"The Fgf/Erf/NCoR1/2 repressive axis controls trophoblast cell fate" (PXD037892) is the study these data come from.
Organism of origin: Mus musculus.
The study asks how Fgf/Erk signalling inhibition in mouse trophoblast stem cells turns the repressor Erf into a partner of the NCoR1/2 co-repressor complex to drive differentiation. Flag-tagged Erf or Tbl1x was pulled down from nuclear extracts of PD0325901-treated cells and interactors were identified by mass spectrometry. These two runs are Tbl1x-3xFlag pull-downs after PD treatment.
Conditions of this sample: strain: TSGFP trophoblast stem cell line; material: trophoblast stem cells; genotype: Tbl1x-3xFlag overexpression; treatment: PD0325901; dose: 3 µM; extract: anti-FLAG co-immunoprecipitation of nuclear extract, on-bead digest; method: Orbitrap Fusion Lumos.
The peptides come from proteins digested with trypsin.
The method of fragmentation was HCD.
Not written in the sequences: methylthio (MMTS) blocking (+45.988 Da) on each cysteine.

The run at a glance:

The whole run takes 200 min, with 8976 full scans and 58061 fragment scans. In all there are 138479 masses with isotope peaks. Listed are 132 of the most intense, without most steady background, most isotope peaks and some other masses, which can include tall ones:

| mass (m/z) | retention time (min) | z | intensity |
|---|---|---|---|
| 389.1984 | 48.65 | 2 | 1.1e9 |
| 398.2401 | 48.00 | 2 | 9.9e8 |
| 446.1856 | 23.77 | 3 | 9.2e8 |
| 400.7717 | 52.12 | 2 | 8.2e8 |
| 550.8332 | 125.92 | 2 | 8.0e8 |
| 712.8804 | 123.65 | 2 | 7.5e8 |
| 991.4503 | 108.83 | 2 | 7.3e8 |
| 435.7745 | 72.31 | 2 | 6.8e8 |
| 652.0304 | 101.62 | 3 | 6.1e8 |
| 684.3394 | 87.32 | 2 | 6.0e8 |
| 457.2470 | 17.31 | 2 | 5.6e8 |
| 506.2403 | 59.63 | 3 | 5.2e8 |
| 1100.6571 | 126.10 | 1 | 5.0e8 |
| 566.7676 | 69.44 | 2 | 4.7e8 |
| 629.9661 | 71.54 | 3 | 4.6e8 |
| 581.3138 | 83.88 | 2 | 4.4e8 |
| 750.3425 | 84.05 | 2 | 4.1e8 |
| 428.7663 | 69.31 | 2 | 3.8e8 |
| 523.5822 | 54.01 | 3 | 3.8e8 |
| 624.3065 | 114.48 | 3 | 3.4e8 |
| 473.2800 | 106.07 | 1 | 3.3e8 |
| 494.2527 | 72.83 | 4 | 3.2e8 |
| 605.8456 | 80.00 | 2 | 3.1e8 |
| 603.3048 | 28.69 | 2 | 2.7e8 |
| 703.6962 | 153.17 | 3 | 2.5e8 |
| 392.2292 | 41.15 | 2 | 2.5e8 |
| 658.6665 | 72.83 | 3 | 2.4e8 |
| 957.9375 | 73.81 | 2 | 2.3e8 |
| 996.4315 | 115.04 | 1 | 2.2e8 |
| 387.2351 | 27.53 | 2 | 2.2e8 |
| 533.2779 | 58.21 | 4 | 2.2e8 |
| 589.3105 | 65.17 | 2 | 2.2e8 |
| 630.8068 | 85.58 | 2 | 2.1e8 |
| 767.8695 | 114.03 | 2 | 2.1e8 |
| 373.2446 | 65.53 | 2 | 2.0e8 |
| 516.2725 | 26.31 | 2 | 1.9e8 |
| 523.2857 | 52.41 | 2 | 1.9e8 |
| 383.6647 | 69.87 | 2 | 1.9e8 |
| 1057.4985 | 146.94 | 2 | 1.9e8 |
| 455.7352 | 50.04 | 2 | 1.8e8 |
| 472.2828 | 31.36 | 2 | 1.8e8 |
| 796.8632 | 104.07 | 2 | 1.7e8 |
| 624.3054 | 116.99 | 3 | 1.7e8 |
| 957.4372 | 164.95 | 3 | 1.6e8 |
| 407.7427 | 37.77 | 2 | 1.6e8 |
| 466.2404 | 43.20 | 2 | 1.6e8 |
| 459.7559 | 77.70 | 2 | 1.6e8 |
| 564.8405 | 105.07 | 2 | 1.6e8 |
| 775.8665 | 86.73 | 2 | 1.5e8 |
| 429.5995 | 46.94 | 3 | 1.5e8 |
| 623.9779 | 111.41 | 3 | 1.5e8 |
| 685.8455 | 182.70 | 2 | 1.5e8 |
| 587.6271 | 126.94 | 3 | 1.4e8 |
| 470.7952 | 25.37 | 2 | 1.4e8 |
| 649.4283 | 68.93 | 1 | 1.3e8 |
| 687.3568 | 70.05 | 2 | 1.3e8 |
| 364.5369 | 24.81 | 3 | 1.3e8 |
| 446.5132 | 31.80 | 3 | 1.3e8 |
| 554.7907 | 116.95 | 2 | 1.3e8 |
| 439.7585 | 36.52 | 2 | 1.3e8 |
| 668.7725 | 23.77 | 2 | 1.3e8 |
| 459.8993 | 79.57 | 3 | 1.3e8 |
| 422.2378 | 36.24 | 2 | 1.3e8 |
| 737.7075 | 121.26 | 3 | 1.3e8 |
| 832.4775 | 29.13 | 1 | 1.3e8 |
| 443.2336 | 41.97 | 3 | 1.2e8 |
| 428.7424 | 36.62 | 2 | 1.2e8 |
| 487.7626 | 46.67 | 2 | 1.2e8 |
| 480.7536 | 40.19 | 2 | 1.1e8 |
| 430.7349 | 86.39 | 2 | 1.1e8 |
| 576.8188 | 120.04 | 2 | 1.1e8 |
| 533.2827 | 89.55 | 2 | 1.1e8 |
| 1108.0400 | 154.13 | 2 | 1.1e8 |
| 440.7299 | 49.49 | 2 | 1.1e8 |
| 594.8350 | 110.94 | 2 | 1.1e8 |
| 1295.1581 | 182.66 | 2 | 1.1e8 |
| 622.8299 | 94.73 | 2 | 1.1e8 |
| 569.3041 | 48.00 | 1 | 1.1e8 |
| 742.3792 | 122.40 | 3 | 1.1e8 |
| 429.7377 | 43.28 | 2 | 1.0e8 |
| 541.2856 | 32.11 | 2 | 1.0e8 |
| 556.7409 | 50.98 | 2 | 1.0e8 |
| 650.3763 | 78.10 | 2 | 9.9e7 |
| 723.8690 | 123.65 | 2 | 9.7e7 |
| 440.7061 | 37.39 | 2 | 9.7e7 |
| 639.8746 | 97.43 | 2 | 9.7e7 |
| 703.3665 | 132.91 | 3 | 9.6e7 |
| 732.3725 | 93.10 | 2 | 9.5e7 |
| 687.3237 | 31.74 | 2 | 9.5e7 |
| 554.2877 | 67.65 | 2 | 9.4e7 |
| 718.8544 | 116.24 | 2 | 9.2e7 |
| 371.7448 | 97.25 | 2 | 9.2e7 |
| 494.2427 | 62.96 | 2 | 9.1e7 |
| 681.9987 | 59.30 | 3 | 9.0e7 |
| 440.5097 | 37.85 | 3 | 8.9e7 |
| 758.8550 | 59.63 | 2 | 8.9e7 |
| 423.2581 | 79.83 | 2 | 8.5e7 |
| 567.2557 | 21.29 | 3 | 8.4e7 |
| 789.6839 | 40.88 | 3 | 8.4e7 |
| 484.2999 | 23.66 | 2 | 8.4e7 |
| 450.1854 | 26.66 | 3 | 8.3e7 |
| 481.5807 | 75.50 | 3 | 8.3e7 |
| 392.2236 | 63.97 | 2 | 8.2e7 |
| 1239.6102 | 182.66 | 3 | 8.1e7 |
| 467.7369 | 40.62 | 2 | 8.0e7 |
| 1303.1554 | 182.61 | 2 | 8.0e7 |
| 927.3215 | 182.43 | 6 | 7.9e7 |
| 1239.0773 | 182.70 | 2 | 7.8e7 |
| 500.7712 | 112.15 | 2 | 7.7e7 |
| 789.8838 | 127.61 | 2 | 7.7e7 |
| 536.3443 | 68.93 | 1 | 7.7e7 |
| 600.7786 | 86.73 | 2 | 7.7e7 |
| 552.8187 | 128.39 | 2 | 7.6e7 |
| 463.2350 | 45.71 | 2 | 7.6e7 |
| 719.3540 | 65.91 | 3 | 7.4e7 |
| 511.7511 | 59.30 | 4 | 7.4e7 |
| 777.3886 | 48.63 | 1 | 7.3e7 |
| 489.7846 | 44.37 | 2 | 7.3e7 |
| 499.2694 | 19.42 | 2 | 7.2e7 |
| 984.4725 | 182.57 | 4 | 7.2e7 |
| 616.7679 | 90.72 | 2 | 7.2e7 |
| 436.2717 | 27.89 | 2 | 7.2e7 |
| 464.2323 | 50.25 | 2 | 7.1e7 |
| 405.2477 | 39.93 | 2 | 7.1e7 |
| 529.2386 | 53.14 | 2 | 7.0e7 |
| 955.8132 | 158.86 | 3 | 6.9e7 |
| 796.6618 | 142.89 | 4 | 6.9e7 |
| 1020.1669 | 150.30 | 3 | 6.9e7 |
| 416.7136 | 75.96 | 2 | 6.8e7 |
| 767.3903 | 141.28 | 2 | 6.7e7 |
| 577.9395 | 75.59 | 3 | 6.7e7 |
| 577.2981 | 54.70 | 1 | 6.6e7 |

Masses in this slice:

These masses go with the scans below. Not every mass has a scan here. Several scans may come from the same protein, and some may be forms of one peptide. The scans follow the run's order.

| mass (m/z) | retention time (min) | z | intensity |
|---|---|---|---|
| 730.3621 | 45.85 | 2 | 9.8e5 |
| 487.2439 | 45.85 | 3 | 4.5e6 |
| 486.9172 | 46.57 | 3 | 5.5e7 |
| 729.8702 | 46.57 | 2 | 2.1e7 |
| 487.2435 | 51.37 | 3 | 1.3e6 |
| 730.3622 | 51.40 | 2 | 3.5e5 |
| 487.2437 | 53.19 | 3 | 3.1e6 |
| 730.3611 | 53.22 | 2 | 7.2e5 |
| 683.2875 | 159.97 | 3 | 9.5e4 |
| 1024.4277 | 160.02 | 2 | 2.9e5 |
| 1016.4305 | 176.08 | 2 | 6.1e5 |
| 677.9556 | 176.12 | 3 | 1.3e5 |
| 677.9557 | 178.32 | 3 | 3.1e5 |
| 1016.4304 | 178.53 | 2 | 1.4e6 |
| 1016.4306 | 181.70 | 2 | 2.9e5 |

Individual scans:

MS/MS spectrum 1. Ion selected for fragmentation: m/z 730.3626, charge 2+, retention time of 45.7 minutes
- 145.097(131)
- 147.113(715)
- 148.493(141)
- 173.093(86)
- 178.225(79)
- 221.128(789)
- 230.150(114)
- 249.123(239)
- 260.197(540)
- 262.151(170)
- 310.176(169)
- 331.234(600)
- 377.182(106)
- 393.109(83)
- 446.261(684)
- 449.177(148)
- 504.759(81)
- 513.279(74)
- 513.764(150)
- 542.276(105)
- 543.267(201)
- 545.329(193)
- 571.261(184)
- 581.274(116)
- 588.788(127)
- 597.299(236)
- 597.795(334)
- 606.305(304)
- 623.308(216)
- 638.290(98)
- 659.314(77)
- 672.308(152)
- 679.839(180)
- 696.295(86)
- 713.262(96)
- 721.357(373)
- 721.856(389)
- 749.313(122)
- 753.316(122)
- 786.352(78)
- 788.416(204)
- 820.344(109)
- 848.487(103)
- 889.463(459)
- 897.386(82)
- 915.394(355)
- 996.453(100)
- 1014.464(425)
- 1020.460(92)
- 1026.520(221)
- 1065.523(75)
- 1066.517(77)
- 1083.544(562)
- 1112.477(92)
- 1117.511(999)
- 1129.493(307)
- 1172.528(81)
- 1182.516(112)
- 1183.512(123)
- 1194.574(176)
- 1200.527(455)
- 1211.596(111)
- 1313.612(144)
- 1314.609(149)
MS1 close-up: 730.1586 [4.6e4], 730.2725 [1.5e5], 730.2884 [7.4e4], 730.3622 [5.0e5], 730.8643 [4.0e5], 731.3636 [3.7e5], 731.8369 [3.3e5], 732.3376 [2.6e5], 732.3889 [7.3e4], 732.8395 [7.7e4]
First choice: TFQGHTNEVN[+0.9840]AIK (very strong)
From: F-box-like/WD repeat-containing protein TBL1X (Tbl1x, Q9QXE7) (or a close relative)
Labelled peaks: {"y(1)": 147.113, "a(2)": 221.128, "b(2)": 249.123, "y(2)": 260.197, "y(3)": 331.234, "b(3)": 377.182, "y(4)": 446.261, "y(9)-H2O++": 504.759, "y(9)++": 513.764, "y(10)++": 542.276, "a(5)": 543.267, "y(5)": 545.329, "b(5)": 571.261, "y(11)-H2O++": 597.299, "y(11)-NH3++": 597.795, "y(11)++": 606.305, "b(6)": 672.308, "y(12)++": 679.839, "p-H2O++": 721.357, "p-H2O++ isotope": 721.856, "b(7)": 786.352, "y(7)": 788.416, "y(8)": 889.463, "b(8)-H2O": 897.386, "b(8)": 915.394, "b(9)-H2O": 996.453, "b(9)": 1014.464, "y(9)": 1026.520, "y(10)-H2O": 1065.523, "y(10)-NH3": 1066.517, "y(10)": 1083.544, "b(10)": 1129.493, "a(11)": 1172.528, "b(11)-H2O": 1182.516, "b(11)-NH3": 1183.512, "y(11)-NH3": 1194.574, "b(11)": 1200.527, "y(11)": 1211.596, "b(12)": 1313.612, "b(12) isotope": 1314.609}

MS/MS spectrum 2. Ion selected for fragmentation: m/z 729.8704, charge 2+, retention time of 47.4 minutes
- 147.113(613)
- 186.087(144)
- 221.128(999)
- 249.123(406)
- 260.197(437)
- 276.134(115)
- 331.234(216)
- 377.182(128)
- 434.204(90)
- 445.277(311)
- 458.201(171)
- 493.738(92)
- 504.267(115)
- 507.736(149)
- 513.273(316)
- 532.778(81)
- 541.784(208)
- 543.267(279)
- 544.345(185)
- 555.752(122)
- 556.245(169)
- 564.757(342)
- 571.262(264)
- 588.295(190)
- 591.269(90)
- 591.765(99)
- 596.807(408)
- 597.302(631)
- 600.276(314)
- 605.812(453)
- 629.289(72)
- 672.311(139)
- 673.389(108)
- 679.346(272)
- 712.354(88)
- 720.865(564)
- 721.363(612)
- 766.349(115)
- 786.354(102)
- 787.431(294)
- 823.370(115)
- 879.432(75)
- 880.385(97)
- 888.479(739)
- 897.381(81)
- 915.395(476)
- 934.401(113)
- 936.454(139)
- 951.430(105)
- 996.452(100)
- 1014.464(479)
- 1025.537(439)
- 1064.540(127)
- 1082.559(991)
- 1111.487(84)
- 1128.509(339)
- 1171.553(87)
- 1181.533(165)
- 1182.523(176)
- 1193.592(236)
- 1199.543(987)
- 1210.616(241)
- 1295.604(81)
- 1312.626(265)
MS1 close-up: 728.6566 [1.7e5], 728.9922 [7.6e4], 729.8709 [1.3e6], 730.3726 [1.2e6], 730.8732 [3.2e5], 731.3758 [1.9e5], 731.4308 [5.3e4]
Relative to scan 1, the neutral mass is about 0.98 Da lighter. Shared peaks include scan 1's b(5), b(6), b(7), b(8), b(9), y(1), y(2) and y(3). Shifted by that mass: scan 1's b(10) to 1128.509, b(11) to 1199.543, b(12) to 1312.626, y(4) to 445.277, y(5) to 544.345.
First choice: TFQGHTNEVNAIK (very strong)
From: F-box-like/WD repeat-containing protein TBL1X (Tbl1x, Q9QXE7) (or a close relative)
Labelled peaks: {"y(1)": 147.113, "internal QG": 186.087, "a(2)": 221.128, "b(2)": 249.123, "y(2)": 260.197, "internal FQ": 276.134, "y(3)": 331.234, "b(3)": 377.182, "b(4)": 434.204, "y(4)": 445.277, "b(8)++": 458.201, "y(9)-H2O++": 504.267, "b(9)++": 507.736, "y(9)++": 513.273, "y(10)-H2O++": 532.778, "y(10)++": 541.784, "a(5)": 543.267, "y(5)": 544.345, "b(10)-H2O++": 555.752, "b(10)-NH3++": 556.245, "b(10)++": 564.757, "b(5)": 571.262, "b(11)-H2O++": 591.269, "b(11)-NH3++": 591.765, "y(11)-H2O++": 596.807, "y(11)-NH3++": 597.302, "b(11)++": 600.276, "y(11)++": 605.812, "b(6)": 672.311, "y(6)": 673.389, "y(12)++": 679.346, "p-H2O++": 720.865, "p-NH3++": 721.363, "b(7)": 786.354, "y(7)": 787.431, "y(8)": 888.479, "b(8)-H2O": 897.381, "b(8)": 915.395, "b(9)-H2O": 996.452, "b(9)": 1014.464, "y(9)": 1025.537, "y(10)-H2O": 1064.540, "y(10)": 1082.559, "b(10)-NH3": 1111.487, "b(10)": 1128.509, "a(11)": 1171.553, "b(11)-H2O": 1181.533, "b(11)-NH3": 1182.523, "y(11)-NH3": 1193.592, "b(11)": 1199.543, "y(11)": 1210.616, "b(12)-NH3": 1295.604, "b(12)": 1312.626}

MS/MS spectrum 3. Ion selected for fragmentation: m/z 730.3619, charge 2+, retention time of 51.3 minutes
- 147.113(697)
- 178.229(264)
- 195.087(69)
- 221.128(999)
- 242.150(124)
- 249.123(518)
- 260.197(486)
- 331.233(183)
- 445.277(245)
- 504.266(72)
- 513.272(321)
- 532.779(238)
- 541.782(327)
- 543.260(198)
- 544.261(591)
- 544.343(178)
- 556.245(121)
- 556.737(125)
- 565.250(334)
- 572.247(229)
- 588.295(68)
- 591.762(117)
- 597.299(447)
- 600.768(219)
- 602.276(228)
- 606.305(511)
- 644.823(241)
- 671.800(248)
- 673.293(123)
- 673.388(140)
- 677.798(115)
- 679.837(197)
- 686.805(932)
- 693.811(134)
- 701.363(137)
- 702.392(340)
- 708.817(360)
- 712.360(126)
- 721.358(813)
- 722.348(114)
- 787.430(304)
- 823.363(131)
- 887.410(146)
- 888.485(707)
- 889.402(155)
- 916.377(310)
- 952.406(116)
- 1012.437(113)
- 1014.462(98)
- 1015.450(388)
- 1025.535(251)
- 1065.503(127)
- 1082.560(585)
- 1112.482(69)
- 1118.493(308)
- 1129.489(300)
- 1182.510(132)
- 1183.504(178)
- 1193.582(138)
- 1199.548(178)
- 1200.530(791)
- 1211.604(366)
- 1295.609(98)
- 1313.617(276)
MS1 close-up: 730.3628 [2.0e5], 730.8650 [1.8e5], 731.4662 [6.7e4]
The same precursor as scan 1, but 6 min later. A modification may sit on another residue here, which would move the fragments between the two sites. Recurring here: that scan's b(11), b(12), y(1), y(2), y(3), y(11), y(11)++ and y(12)++.
First choice: TFQ[+0.9840]GHTNEVNAIK (very strong)
From: F-box-like/WD repeat-containing protein TBL1X (Tbl1x, Q9QXE7) (or a close relative)
Labelled peaks: {"y(1)": 147.113, "internal GH": 195.087, "a(2)": 221.128, "b(2)": 249.123, "y(2)": 260.197, "y(3)": 331.233, "y(4)": 445.277, "y(9)-H2O++": 504.266, "y(9)++": 513.272, "y(10)-H2O++": 532.779, "y(10)++": 541.782, "y(5)": 544.343, "b(10)-H2O++": 556.245, "b(10)-NH3++": 556.737, "b(10)++": 565.250, "b(5)": 572.247, "b(11)-H2O++": 591.762, "y(11)-H2O++": 597.299, "b(11)++": 600.768, "y(11)++": 606.305, "b(6)": 673.293, "y(6)": 673.388, "y(12)++": 679.837, "p-H2O++": 721.358, "y(7)": 787.430, "y(8)": 888.485, "b(8)": 916.377, "b(9)": 1015.450, "y(9)": 1025.535, "y(10)": 1082.560, "b(10)": 1129.489, "b(11)-H2O": 1182.510, "b(11)-NH3": 1183.504, "y(11)-H2O": 1193.582, "b(11)": 1200.530, "y(11)": 1211.604, "b(12)-H2O": 1295.609, "b(12)": 1313.617}

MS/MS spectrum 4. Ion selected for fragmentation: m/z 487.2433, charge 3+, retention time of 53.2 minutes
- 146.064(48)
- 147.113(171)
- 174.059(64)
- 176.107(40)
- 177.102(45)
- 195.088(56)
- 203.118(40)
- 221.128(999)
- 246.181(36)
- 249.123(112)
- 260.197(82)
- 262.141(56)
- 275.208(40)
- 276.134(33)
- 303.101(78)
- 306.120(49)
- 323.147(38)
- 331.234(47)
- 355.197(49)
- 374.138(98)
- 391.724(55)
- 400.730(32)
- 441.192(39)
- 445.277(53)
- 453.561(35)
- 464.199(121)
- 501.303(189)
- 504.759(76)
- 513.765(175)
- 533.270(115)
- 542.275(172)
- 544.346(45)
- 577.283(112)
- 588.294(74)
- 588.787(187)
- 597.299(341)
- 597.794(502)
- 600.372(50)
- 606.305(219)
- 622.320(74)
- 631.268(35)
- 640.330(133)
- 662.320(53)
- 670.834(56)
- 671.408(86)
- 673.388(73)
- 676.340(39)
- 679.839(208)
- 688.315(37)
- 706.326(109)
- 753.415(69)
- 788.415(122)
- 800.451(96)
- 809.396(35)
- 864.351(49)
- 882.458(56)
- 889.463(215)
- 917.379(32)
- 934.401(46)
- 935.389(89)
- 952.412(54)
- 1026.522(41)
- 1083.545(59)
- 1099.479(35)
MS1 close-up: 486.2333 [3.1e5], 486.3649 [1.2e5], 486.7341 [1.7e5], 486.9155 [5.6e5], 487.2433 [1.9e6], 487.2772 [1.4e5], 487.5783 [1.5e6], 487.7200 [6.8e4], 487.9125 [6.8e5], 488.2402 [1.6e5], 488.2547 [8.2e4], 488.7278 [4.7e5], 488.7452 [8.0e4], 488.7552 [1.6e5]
Same neutral mass as scan 3, at another charge, but 2 min later. A modification may sit on another residue here, which would move the fragments between the two sites. Shared peaks include scan 3's y(1), y(2), y(3), y(4), y(5), y(6), y(11)++ and y(12)++.
First choice: TFQGHTN[+0.9840]EVNAIK (very strong)
From: F-box-like/WD repeat-containing protein TBL1X (Tbl1x, Q9QXE7) (or a close relative)
Labelled peaks: {"y(1)": 147.113, "internal GH": 195.088, "a(2)": 221.128, "b(2)": 249.123, "y(2)": 260.197, "internal FQ": 276.134, "internal QGH": 323.147, "y(3)": 331.234, "y(4)": 445.277, "y(12)+++": 453.561, "y(9)-H2O++": 504.759, "y(9)++": 513.765, "y(10)-H2O++": 533.270, "y(10)++": 542.275, "y(5)": 544.346, "y(11)-H2O++": 597.299, "y(11)-NH3++": 597.794, "y(11)++": 606.305, "y(12)-H2O++": 670.834, "y(6)": 673.388, "y(12)++": 679.839, "y(7)": 788.415, "y(8)": 889.463, "y(9)": 1026.522, "y(10)": 1083.545}

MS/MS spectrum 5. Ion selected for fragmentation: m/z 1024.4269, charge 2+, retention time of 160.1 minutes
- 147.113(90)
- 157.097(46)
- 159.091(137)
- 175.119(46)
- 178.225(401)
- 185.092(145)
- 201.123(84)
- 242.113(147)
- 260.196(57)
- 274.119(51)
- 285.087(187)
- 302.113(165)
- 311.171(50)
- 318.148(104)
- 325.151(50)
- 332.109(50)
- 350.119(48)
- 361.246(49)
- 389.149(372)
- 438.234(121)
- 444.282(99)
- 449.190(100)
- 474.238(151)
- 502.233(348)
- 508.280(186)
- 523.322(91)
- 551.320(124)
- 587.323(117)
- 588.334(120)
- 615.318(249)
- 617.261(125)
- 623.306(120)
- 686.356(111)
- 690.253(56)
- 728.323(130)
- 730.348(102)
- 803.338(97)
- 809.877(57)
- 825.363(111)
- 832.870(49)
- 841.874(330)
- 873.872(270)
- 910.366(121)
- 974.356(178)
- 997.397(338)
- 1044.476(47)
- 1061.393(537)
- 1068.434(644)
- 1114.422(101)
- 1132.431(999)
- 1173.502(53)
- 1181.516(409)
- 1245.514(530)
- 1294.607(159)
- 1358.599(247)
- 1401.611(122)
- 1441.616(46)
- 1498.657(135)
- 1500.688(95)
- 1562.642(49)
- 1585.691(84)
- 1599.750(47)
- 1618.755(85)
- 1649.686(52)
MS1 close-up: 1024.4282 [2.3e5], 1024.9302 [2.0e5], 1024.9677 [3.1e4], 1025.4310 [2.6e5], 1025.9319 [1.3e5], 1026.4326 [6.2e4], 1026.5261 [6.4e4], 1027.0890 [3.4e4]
First choice: WDPSGM[+15.9949]LLASCSDDM[+15.9949]TLK (very strong)
From: F-box-like/WD repeat-containing protein TBL1X (Tbl1x, Q9QXE7)
Labelled peaks: {"y(1)": 147.113, "immonium W": 159.091, "internal PSG": 242.113, "y(2)": 260.196, "a(2)": 274.119, "b(2)": 302.113, "internal GM[+15.9949]L": 318.148, "y(3)": 361.246, "internal PSGM[+15.9949]": 389.149, "y(4)-CH4SO": 444.282, "internal PSGM[+15.9949]L": 502.233, "y(4)": 508.280, "internal PSGM[+15.9949]LL": 615.318, "y(5)": 623.306, "b(6)": 690.253, "b(7)": 803.338, "y(7)": 825.363, "y(16)-CH4SO++": 841.874, "y(16)++": 873.872, "y(8)-CH4SO": 910.366, "y(8)": 974.356, "y(9)-CH4SO": 997.397, "y(9)": 1061.393, "y(10)-CH4SO": 1068.434, "y(10)-H2O": 1114.422, "y(10)": 1132.431, "y(11)-CH4SO": 1181.516, "y(11)": 1245.514, "y(12)-CH4SO": 1294.607, "y(12)": 1358.599, "y(14)-CH4SO": 1498.657, "y(14)": 1562.642, "y(15)-CH4SO": 1585.691, "y(15)": 1649.686}

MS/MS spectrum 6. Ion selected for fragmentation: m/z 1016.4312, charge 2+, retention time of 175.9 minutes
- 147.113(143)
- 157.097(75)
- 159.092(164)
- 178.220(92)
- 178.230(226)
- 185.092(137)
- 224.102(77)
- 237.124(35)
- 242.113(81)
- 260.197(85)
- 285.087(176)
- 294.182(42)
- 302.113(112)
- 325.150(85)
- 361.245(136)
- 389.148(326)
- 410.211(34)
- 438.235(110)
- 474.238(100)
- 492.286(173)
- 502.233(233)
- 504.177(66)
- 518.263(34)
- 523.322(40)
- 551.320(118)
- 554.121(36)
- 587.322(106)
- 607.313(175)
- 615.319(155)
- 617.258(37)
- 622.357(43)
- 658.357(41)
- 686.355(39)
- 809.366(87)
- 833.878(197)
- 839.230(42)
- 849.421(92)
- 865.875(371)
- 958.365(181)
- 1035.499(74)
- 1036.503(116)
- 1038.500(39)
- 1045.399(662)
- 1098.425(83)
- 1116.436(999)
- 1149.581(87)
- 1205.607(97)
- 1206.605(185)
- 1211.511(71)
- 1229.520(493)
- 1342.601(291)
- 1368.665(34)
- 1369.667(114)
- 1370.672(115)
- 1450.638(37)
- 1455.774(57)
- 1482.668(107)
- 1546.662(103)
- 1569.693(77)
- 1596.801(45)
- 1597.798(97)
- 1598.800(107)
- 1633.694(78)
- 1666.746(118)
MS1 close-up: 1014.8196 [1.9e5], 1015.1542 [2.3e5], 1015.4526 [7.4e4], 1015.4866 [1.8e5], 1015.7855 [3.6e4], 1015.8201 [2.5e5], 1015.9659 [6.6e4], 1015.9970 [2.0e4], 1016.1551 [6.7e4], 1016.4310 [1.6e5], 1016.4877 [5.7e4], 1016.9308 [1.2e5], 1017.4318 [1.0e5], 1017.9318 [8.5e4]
Against scan 5, the neutral mass is about 15.99 Da lighter. Shared peaks include scan 5's b(2), y(1), y(2) and y(3). Moved by the same mass: scan 5's y(4) to 492.286, y(5) to 607.313, y(7) to 809.366, y(8) to 958.365, y(9) to 1045.399.
First choice: WDPSGM[+15.9949]LLASCSDDMTLK (very strong)
From: F-box-like/WD repeat-containing protein TBL1X (Tbl1x, Q9QXE7)
Labelled peaks: {"y(1)": 147.113, "internal PS-CO": 157.097, "immonium W": 159.092, "internal PS": 185.092, "internal PSG-H2O": 224.102, "internal PSG": 242.113, "y(2)": 260.197, "b(2)": 302.113, "y(3)": 361.245, "internal PSGM[+15.9949]": 389.148, "y(4)": 492.286, "internal PSGM[+15.9949]L": 502.233, "y(5)": 607.313, "internal PSGM[+15.9949]LL": 615.319, "y(7)": 809.366, "y(16)-CH4SO++": 833.878, "y(16)++": 865.875, "y(8)": 958.365, "y(9)": 1045.399, "y(10)-H2O": 1098.425, "y(10)": 1116.436, "y(11)-H2O": 1211.511, "y(11)": 1229.520, "y(12)": 1342.601, "y(14)-CH4SO": 1482.668, "y(14)": 1546.662, "y(15)-CH4SO": 1569.693, "y(15)": 1633.694, "y(16)-CH4SO": 1666.746}

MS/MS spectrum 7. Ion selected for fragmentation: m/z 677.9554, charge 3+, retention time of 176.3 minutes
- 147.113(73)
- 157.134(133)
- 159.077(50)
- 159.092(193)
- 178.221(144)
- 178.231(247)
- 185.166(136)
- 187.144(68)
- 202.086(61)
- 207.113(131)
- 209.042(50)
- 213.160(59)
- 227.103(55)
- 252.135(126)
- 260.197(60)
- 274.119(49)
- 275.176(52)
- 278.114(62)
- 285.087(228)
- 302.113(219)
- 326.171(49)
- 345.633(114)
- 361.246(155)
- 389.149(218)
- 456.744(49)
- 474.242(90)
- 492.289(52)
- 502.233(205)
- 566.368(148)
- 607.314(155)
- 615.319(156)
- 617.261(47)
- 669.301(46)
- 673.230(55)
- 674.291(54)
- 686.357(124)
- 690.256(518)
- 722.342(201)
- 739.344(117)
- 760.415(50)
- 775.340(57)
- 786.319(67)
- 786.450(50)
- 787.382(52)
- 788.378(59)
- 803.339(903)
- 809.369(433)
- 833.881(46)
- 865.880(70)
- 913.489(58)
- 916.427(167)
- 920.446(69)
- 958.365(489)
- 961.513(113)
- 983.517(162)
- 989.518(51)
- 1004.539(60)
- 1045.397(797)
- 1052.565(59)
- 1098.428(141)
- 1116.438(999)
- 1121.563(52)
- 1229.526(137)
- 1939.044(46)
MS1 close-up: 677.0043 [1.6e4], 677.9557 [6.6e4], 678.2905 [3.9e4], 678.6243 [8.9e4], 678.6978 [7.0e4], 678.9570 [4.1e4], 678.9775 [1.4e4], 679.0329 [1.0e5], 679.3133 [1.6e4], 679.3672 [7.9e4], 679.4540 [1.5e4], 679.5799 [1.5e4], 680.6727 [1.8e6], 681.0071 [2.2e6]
The same neutral mass as scan 6, at another charge and at about the same time. Shared peaks include scan 6's y(4), y(5), y(7), y(8), y(9), y(10), y(11) and y(16)++.
First choice: WDPSGM[+15.9949]LLASCSDDMTLK (very strong)
From: F-box-like/WD repeat-containing protein TBL1X (Tbl1x, Q9QXE7)
Labelled peaks: {"y(1)": 147.113, "internal AS": 159.077, "immonium W": 159.092, "y(2)": 260.197, "a(2)": 274.119, "b(2)": 302.113, "y(3)": 361.246, "internal PSGM[+15.9949]": 389.149, "y(4)": 492.289, "internal PSGM[+15.9949]L": 502.233, "y(5)": 607.314, "internal PSGM[+15.9949]LL": 615.319, "b(6)": 690.256, "y(6)": 722.342, "b(7)-CH4SO": 739.344, "b(7)": 803.339, "y(7)": 809.369, "y(16)-CH4SO++": 833.881, "y(16)++": 865.880, "b(8)": 916.427, "y(8)": 958.365, "y(9)": 1045.397, "y(10)-H2O": 1098.428, "y(10)": 1116.438, "y(11)": 1229.526}

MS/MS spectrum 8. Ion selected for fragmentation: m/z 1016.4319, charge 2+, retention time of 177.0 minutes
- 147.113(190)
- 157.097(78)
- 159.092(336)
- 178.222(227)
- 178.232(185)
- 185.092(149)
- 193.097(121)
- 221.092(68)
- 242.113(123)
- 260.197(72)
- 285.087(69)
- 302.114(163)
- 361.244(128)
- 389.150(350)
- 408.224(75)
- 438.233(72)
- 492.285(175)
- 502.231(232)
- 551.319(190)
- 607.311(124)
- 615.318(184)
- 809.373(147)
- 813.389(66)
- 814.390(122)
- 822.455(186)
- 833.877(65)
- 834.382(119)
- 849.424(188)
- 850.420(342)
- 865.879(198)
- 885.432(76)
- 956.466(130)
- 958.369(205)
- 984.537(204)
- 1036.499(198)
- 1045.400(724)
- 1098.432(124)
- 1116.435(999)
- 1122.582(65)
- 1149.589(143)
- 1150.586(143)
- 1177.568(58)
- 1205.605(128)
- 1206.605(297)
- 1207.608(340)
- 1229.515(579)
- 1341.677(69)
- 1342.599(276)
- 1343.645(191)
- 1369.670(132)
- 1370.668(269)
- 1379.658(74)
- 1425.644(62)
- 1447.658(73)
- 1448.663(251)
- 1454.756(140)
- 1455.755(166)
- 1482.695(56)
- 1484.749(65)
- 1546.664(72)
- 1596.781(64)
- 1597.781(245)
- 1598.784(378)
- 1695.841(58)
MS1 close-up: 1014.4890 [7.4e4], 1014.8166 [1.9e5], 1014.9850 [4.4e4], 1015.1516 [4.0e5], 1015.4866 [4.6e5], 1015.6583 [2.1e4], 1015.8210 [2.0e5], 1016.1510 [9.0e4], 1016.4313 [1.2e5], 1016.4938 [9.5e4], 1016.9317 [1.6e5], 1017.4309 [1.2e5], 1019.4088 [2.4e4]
The same precursor as scan 6. Shared peaks include that scan's y(7), y(8), y(9), y(10), y(11), y(12), y(14) and y(16)++.
First choice: WDPSGM[+15.9949]LLASCSDDMTLK (very strong)
From: F-box-like/WD repeat-containing protein TBL1X (Tbl1x, Q9QXE7)
Labelled peaks: {"y(1)": 147.113, "immonium W": 159.092, "internal PSG": 242.113, "y(2)": 260.197, "b(2)": 302.114, "y(3)": 361.244, "internal PSGM[+15.9949]": 389.150, "y(4)": 492.285, "internal PSGM[+15.9949]L": 502.231, "y(5)": 607.311, "internal PSGM[+15.9949]LL": 615.318, "y(7)": 809.373, "y(16)-CH4SO++": 833.877, "y(16)-CH4SO++ isotope": 834.382, "y(16)++": 865.879, "y(8)": 958.369, "y(9)": 1045.400, "y(10)-H2O": 1098.432, "y(10)": 1116.435, "y(11)": 1229.515, "y(12)": 1342.599, "y(13)-CH4SO": 1425.644, "y(14)": 1546.664}

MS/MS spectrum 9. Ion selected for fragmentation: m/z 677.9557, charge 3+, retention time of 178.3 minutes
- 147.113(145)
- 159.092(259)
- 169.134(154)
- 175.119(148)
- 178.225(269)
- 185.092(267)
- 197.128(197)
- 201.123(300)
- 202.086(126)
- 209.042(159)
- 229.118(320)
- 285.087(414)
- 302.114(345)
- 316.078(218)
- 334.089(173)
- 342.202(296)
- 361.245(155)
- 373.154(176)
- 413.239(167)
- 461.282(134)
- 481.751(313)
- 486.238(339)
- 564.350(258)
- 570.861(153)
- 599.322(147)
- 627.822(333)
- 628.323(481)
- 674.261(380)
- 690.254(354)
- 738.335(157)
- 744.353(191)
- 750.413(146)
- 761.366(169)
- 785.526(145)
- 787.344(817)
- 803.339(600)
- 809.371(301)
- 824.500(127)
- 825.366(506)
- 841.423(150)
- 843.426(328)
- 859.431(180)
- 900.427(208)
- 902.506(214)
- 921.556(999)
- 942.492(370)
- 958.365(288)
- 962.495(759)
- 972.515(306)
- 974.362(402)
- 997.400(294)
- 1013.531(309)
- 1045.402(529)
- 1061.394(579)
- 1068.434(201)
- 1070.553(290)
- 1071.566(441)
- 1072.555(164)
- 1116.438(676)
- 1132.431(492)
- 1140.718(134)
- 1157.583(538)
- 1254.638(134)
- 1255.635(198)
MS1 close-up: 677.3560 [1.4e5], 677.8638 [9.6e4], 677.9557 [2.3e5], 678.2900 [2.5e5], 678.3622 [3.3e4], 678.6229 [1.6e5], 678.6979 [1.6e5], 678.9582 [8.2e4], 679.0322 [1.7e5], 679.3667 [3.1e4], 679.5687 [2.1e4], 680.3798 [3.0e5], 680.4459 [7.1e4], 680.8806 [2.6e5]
Same precursor as scan 7, but 2 min later. A modification may sit on another residue here, which would move the fragments between the two sites. The peaks in common include that scan's b(2), y(1) and y(3).
First choice: WDPSGMLLASCSDDM[+15.9949]TLK (very strong)
From: F-box-like/WD repeat-containing protein TBL1X (Tbl1x, Q9QXE7)
Labelled peaks: {"y(1)": 147.113, "immonium W": 159.092, "b(2)": 302.114, "y(3)": 361.245, "internal PSGM": 373.154, "internal PSGML": 486.238, "internal PSGMLL": 599.322, "b(6)": 674.261, "y(6)": 738.335, "y(7)-CH4SO": 761.366, "b(7)": 787.344, "y(7)": 825.366, "b(8)": 900.427, "y(8)": 974.362, "y(9)-CH4SO": 997.400, "y(9)": 1061.394, "y(10)-CH4SO": 1068.434, "y(10)": 1132.431}

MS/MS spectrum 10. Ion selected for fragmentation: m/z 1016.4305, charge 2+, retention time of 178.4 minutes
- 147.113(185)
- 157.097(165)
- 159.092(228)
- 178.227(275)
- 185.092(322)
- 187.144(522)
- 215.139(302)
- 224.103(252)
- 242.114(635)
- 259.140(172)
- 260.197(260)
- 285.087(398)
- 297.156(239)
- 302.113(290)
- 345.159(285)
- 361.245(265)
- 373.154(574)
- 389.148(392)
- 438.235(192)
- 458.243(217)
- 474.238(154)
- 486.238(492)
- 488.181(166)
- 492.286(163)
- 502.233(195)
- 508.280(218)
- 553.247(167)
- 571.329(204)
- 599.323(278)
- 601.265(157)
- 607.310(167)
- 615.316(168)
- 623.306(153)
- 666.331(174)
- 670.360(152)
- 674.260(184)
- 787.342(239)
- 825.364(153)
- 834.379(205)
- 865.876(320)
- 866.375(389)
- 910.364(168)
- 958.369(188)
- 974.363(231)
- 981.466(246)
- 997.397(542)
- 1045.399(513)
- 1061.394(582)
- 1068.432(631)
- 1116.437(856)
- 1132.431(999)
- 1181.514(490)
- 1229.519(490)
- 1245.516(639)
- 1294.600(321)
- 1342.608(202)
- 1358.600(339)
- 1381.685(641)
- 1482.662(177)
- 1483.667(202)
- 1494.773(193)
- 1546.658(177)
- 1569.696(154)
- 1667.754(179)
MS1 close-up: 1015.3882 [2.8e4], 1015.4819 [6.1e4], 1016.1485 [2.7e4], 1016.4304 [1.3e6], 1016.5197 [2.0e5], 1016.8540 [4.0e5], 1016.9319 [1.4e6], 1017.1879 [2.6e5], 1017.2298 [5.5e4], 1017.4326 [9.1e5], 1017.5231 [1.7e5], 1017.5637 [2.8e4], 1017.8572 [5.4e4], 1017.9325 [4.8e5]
The same neutral mass as scan 9, at another charge and at about the same time. Recurring here: scan 9's b(6), b(7), y(1), y(3), y(7), y(8), y(9) and y(10).
First choice: WDPSGMLLASCSDDM[+15.9949]TLK (very strong)
From: F-box-like/WD repeat-containing protein TBL1X (Tbl1x, Q9QXE7)
Labelled peaks: {"y(1)": 147.113, "immonium W": 159.092, "internal PSG-H2O": 224.103, "internal PSG": 242.114, "y(2)": 260.197, "b(2)": 302.113, "y(3)": 361.245, "internal PSGM": 373.154, "internal PSGML": 486.238, "y(4)": 508.280, "internal PSGMLL": 599.323, "y(5)": 623.306, "b(6)": 674.260, "b(7)": 787.342, "y(7)": 825.364, "y(16)++": 865.876, "y(16)++ isotope": 866.375, "y(8)-CH4SO": 910.364, "y(8)": 974.363, "y(9)-CH4SO": 997.397, "y(9)": 1061.394, "y(10)-CH4SO": 1068.432, "y(10)": 1132.431, "y(11)-CH4SO": 1181.514, "y(11)": 1245.516, "y(12)-CH4SO": 1294.600, "y(12)": 1358.600, "y(14)-CH4SO": 1482.662, "y(14)-CH4SO isotope": 1483.667, "y(14)": 1546.658, "y(15)-CH4SO": 1569.696}
Further peaks fit a co-eluting peptide: TLTGTVIDSGDGVTHVIPVAEGYVIGSCIK/3 at m/z 1016.52, with b(2) 215.139, y(5) 553.247, y(6) 666.331, y(13) 1381.685, y(14) 1494.773

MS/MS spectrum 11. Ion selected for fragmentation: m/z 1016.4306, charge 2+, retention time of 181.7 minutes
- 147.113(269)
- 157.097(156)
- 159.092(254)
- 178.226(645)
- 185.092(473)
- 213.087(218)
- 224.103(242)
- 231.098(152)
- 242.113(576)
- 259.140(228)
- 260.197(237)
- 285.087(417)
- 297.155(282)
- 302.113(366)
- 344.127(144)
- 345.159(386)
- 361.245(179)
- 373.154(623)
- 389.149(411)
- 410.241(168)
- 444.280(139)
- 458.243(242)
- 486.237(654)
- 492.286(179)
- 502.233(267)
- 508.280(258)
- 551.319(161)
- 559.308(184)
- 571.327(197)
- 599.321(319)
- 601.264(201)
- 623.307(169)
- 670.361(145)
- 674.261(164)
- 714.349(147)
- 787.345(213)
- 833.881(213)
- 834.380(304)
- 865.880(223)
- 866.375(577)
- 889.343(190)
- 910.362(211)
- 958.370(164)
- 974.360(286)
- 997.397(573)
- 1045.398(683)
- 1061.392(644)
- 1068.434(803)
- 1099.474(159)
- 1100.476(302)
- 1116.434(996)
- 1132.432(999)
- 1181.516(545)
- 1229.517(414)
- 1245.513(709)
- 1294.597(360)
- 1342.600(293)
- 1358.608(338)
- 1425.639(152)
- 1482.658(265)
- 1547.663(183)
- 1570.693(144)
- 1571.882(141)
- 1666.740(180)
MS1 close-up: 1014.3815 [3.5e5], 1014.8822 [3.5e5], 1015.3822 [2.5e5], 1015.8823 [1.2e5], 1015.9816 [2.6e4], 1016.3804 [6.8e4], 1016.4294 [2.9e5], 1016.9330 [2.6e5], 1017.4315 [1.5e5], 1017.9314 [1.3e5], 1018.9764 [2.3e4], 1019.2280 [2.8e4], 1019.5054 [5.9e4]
The same precursor as scan 10, but 3 min later. Shared peaks include scan 10's y(4), y(5), y(8), y(9), y(10), y(11), y(12) and y(16)++.
First choice: WDPSGMLLASCSDDM[+15.9949]TLK (very strong)
From: F-box-like/WD repeat-containing protein TBL1X (Tbl1x, Q9QXE7)
Labelled peaks: {"y(1)": 147.113, "immonium W": 159.092, "internal PSG-H2O": 224.103, "internal PSG": 242.113, "y(2)": 260.197, "b(2)": 302.113, "y(3)": 361.245, "internal PSGM": 373.154, "y(4)-CH4SO": 444.280, "internal PSGML": 486.237, "y(4)": 508.280, "y(5)-CH4SO": 559.308, "internal PSGMLL": 599.321, "y(5)": 623.307, "b(6)": 674.261, "b(7)": 787.345, "y(16)-CH4SO++": 833.881, "y(16)-CH4SO++ isotope": 834.380, "y(16)++": 865.880, "y(8)-CH4SO": 910.362, "y(8)": 974.360, "y(9)-CH4SO": 997.397, "y(9)": 1061.392, "y(10)-CH4SO": 1068.434, "y(10)": 1132.432, "y(11)-CH4SO": 1181.516, "y(11)": 1245.513, "y(12)-CH4SO": 1294.597, "y(12)": 1358.608, "y(13)-CH4SO": 1425.639, "y(14)-CH4SO": 1482.658, "y(16)-CH4SO": 1666.740}

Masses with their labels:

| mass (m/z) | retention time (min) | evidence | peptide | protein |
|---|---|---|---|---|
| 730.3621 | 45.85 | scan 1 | TFQGHTNEVN[+0.9840]AIK | Tbl1x (or a close relative) |
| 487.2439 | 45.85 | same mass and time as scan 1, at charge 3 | TFQGHTNEVN[+0.9840]AIK | Tbl1x (or a close relative) |
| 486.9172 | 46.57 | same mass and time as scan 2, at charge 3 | TFQGHTNEVNAIK | Tbl1x (or a close relative) |
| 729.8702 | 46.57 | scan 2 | TFQGHTNEVNAIK | Tbl1x (or a close relative) |
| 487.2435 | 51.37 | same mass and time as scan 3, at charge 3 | TFQ[+0.9840]GHTNEVNAIK | Tbl1x (or a close relative) |
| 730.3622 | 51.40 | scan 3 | TFQ[+0.9840]GHTNEVNAIK | Tbl1x (or a close relative) |
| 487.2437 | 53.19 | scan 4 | TFQGHTN[+0.9840]EVNAIK | Tbl1x (or a close relative) |
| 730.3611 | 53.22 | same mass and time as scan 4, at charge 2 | TFQGHTN[+0.9840]EVNAIK | Tbl1x (or a close relative) |
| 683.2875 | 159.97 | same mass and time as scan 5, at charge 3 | WDPSGM[+15.9949]LLASCSDDM[+15.9949]TLK | Tbl1x |
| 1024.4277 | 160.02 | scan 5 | WDPSGM[+15.9949]LLASCSDDM[+15.9949]TLK | Tbl1x |
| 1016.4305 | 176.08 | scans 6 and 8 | WDPSGM[+15.9949]LLASCSDDMTLK | Tbl1x |
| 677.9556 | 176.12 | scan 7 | WDPSGM[+15.9949]LLASCSDDMTLK | Tbl1x |
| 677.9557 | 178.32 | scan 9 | WDPSGMLLASCSDDM[+15.9949]TLK | Tbl1x |
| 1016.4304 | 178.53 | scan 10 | WDPSGMLLASCSDDM[+15.9949]TLK | Tbl1x |
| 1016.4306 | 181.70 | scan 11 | WDPSGMLLASCSDDM[+15.9949]TLK | Tbl1x |

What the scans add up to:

- Scans 1, 2, 3, 4, 5, 6, 7, 8, 9, 10 and 11: 2 peptides of F-box-like/WD repeat-containing protein TBL1X (Tbl1x, Q9QXE7). These scans cover residues 357-387 of its 527 residues. 1 of the peptides could also come from a close relative.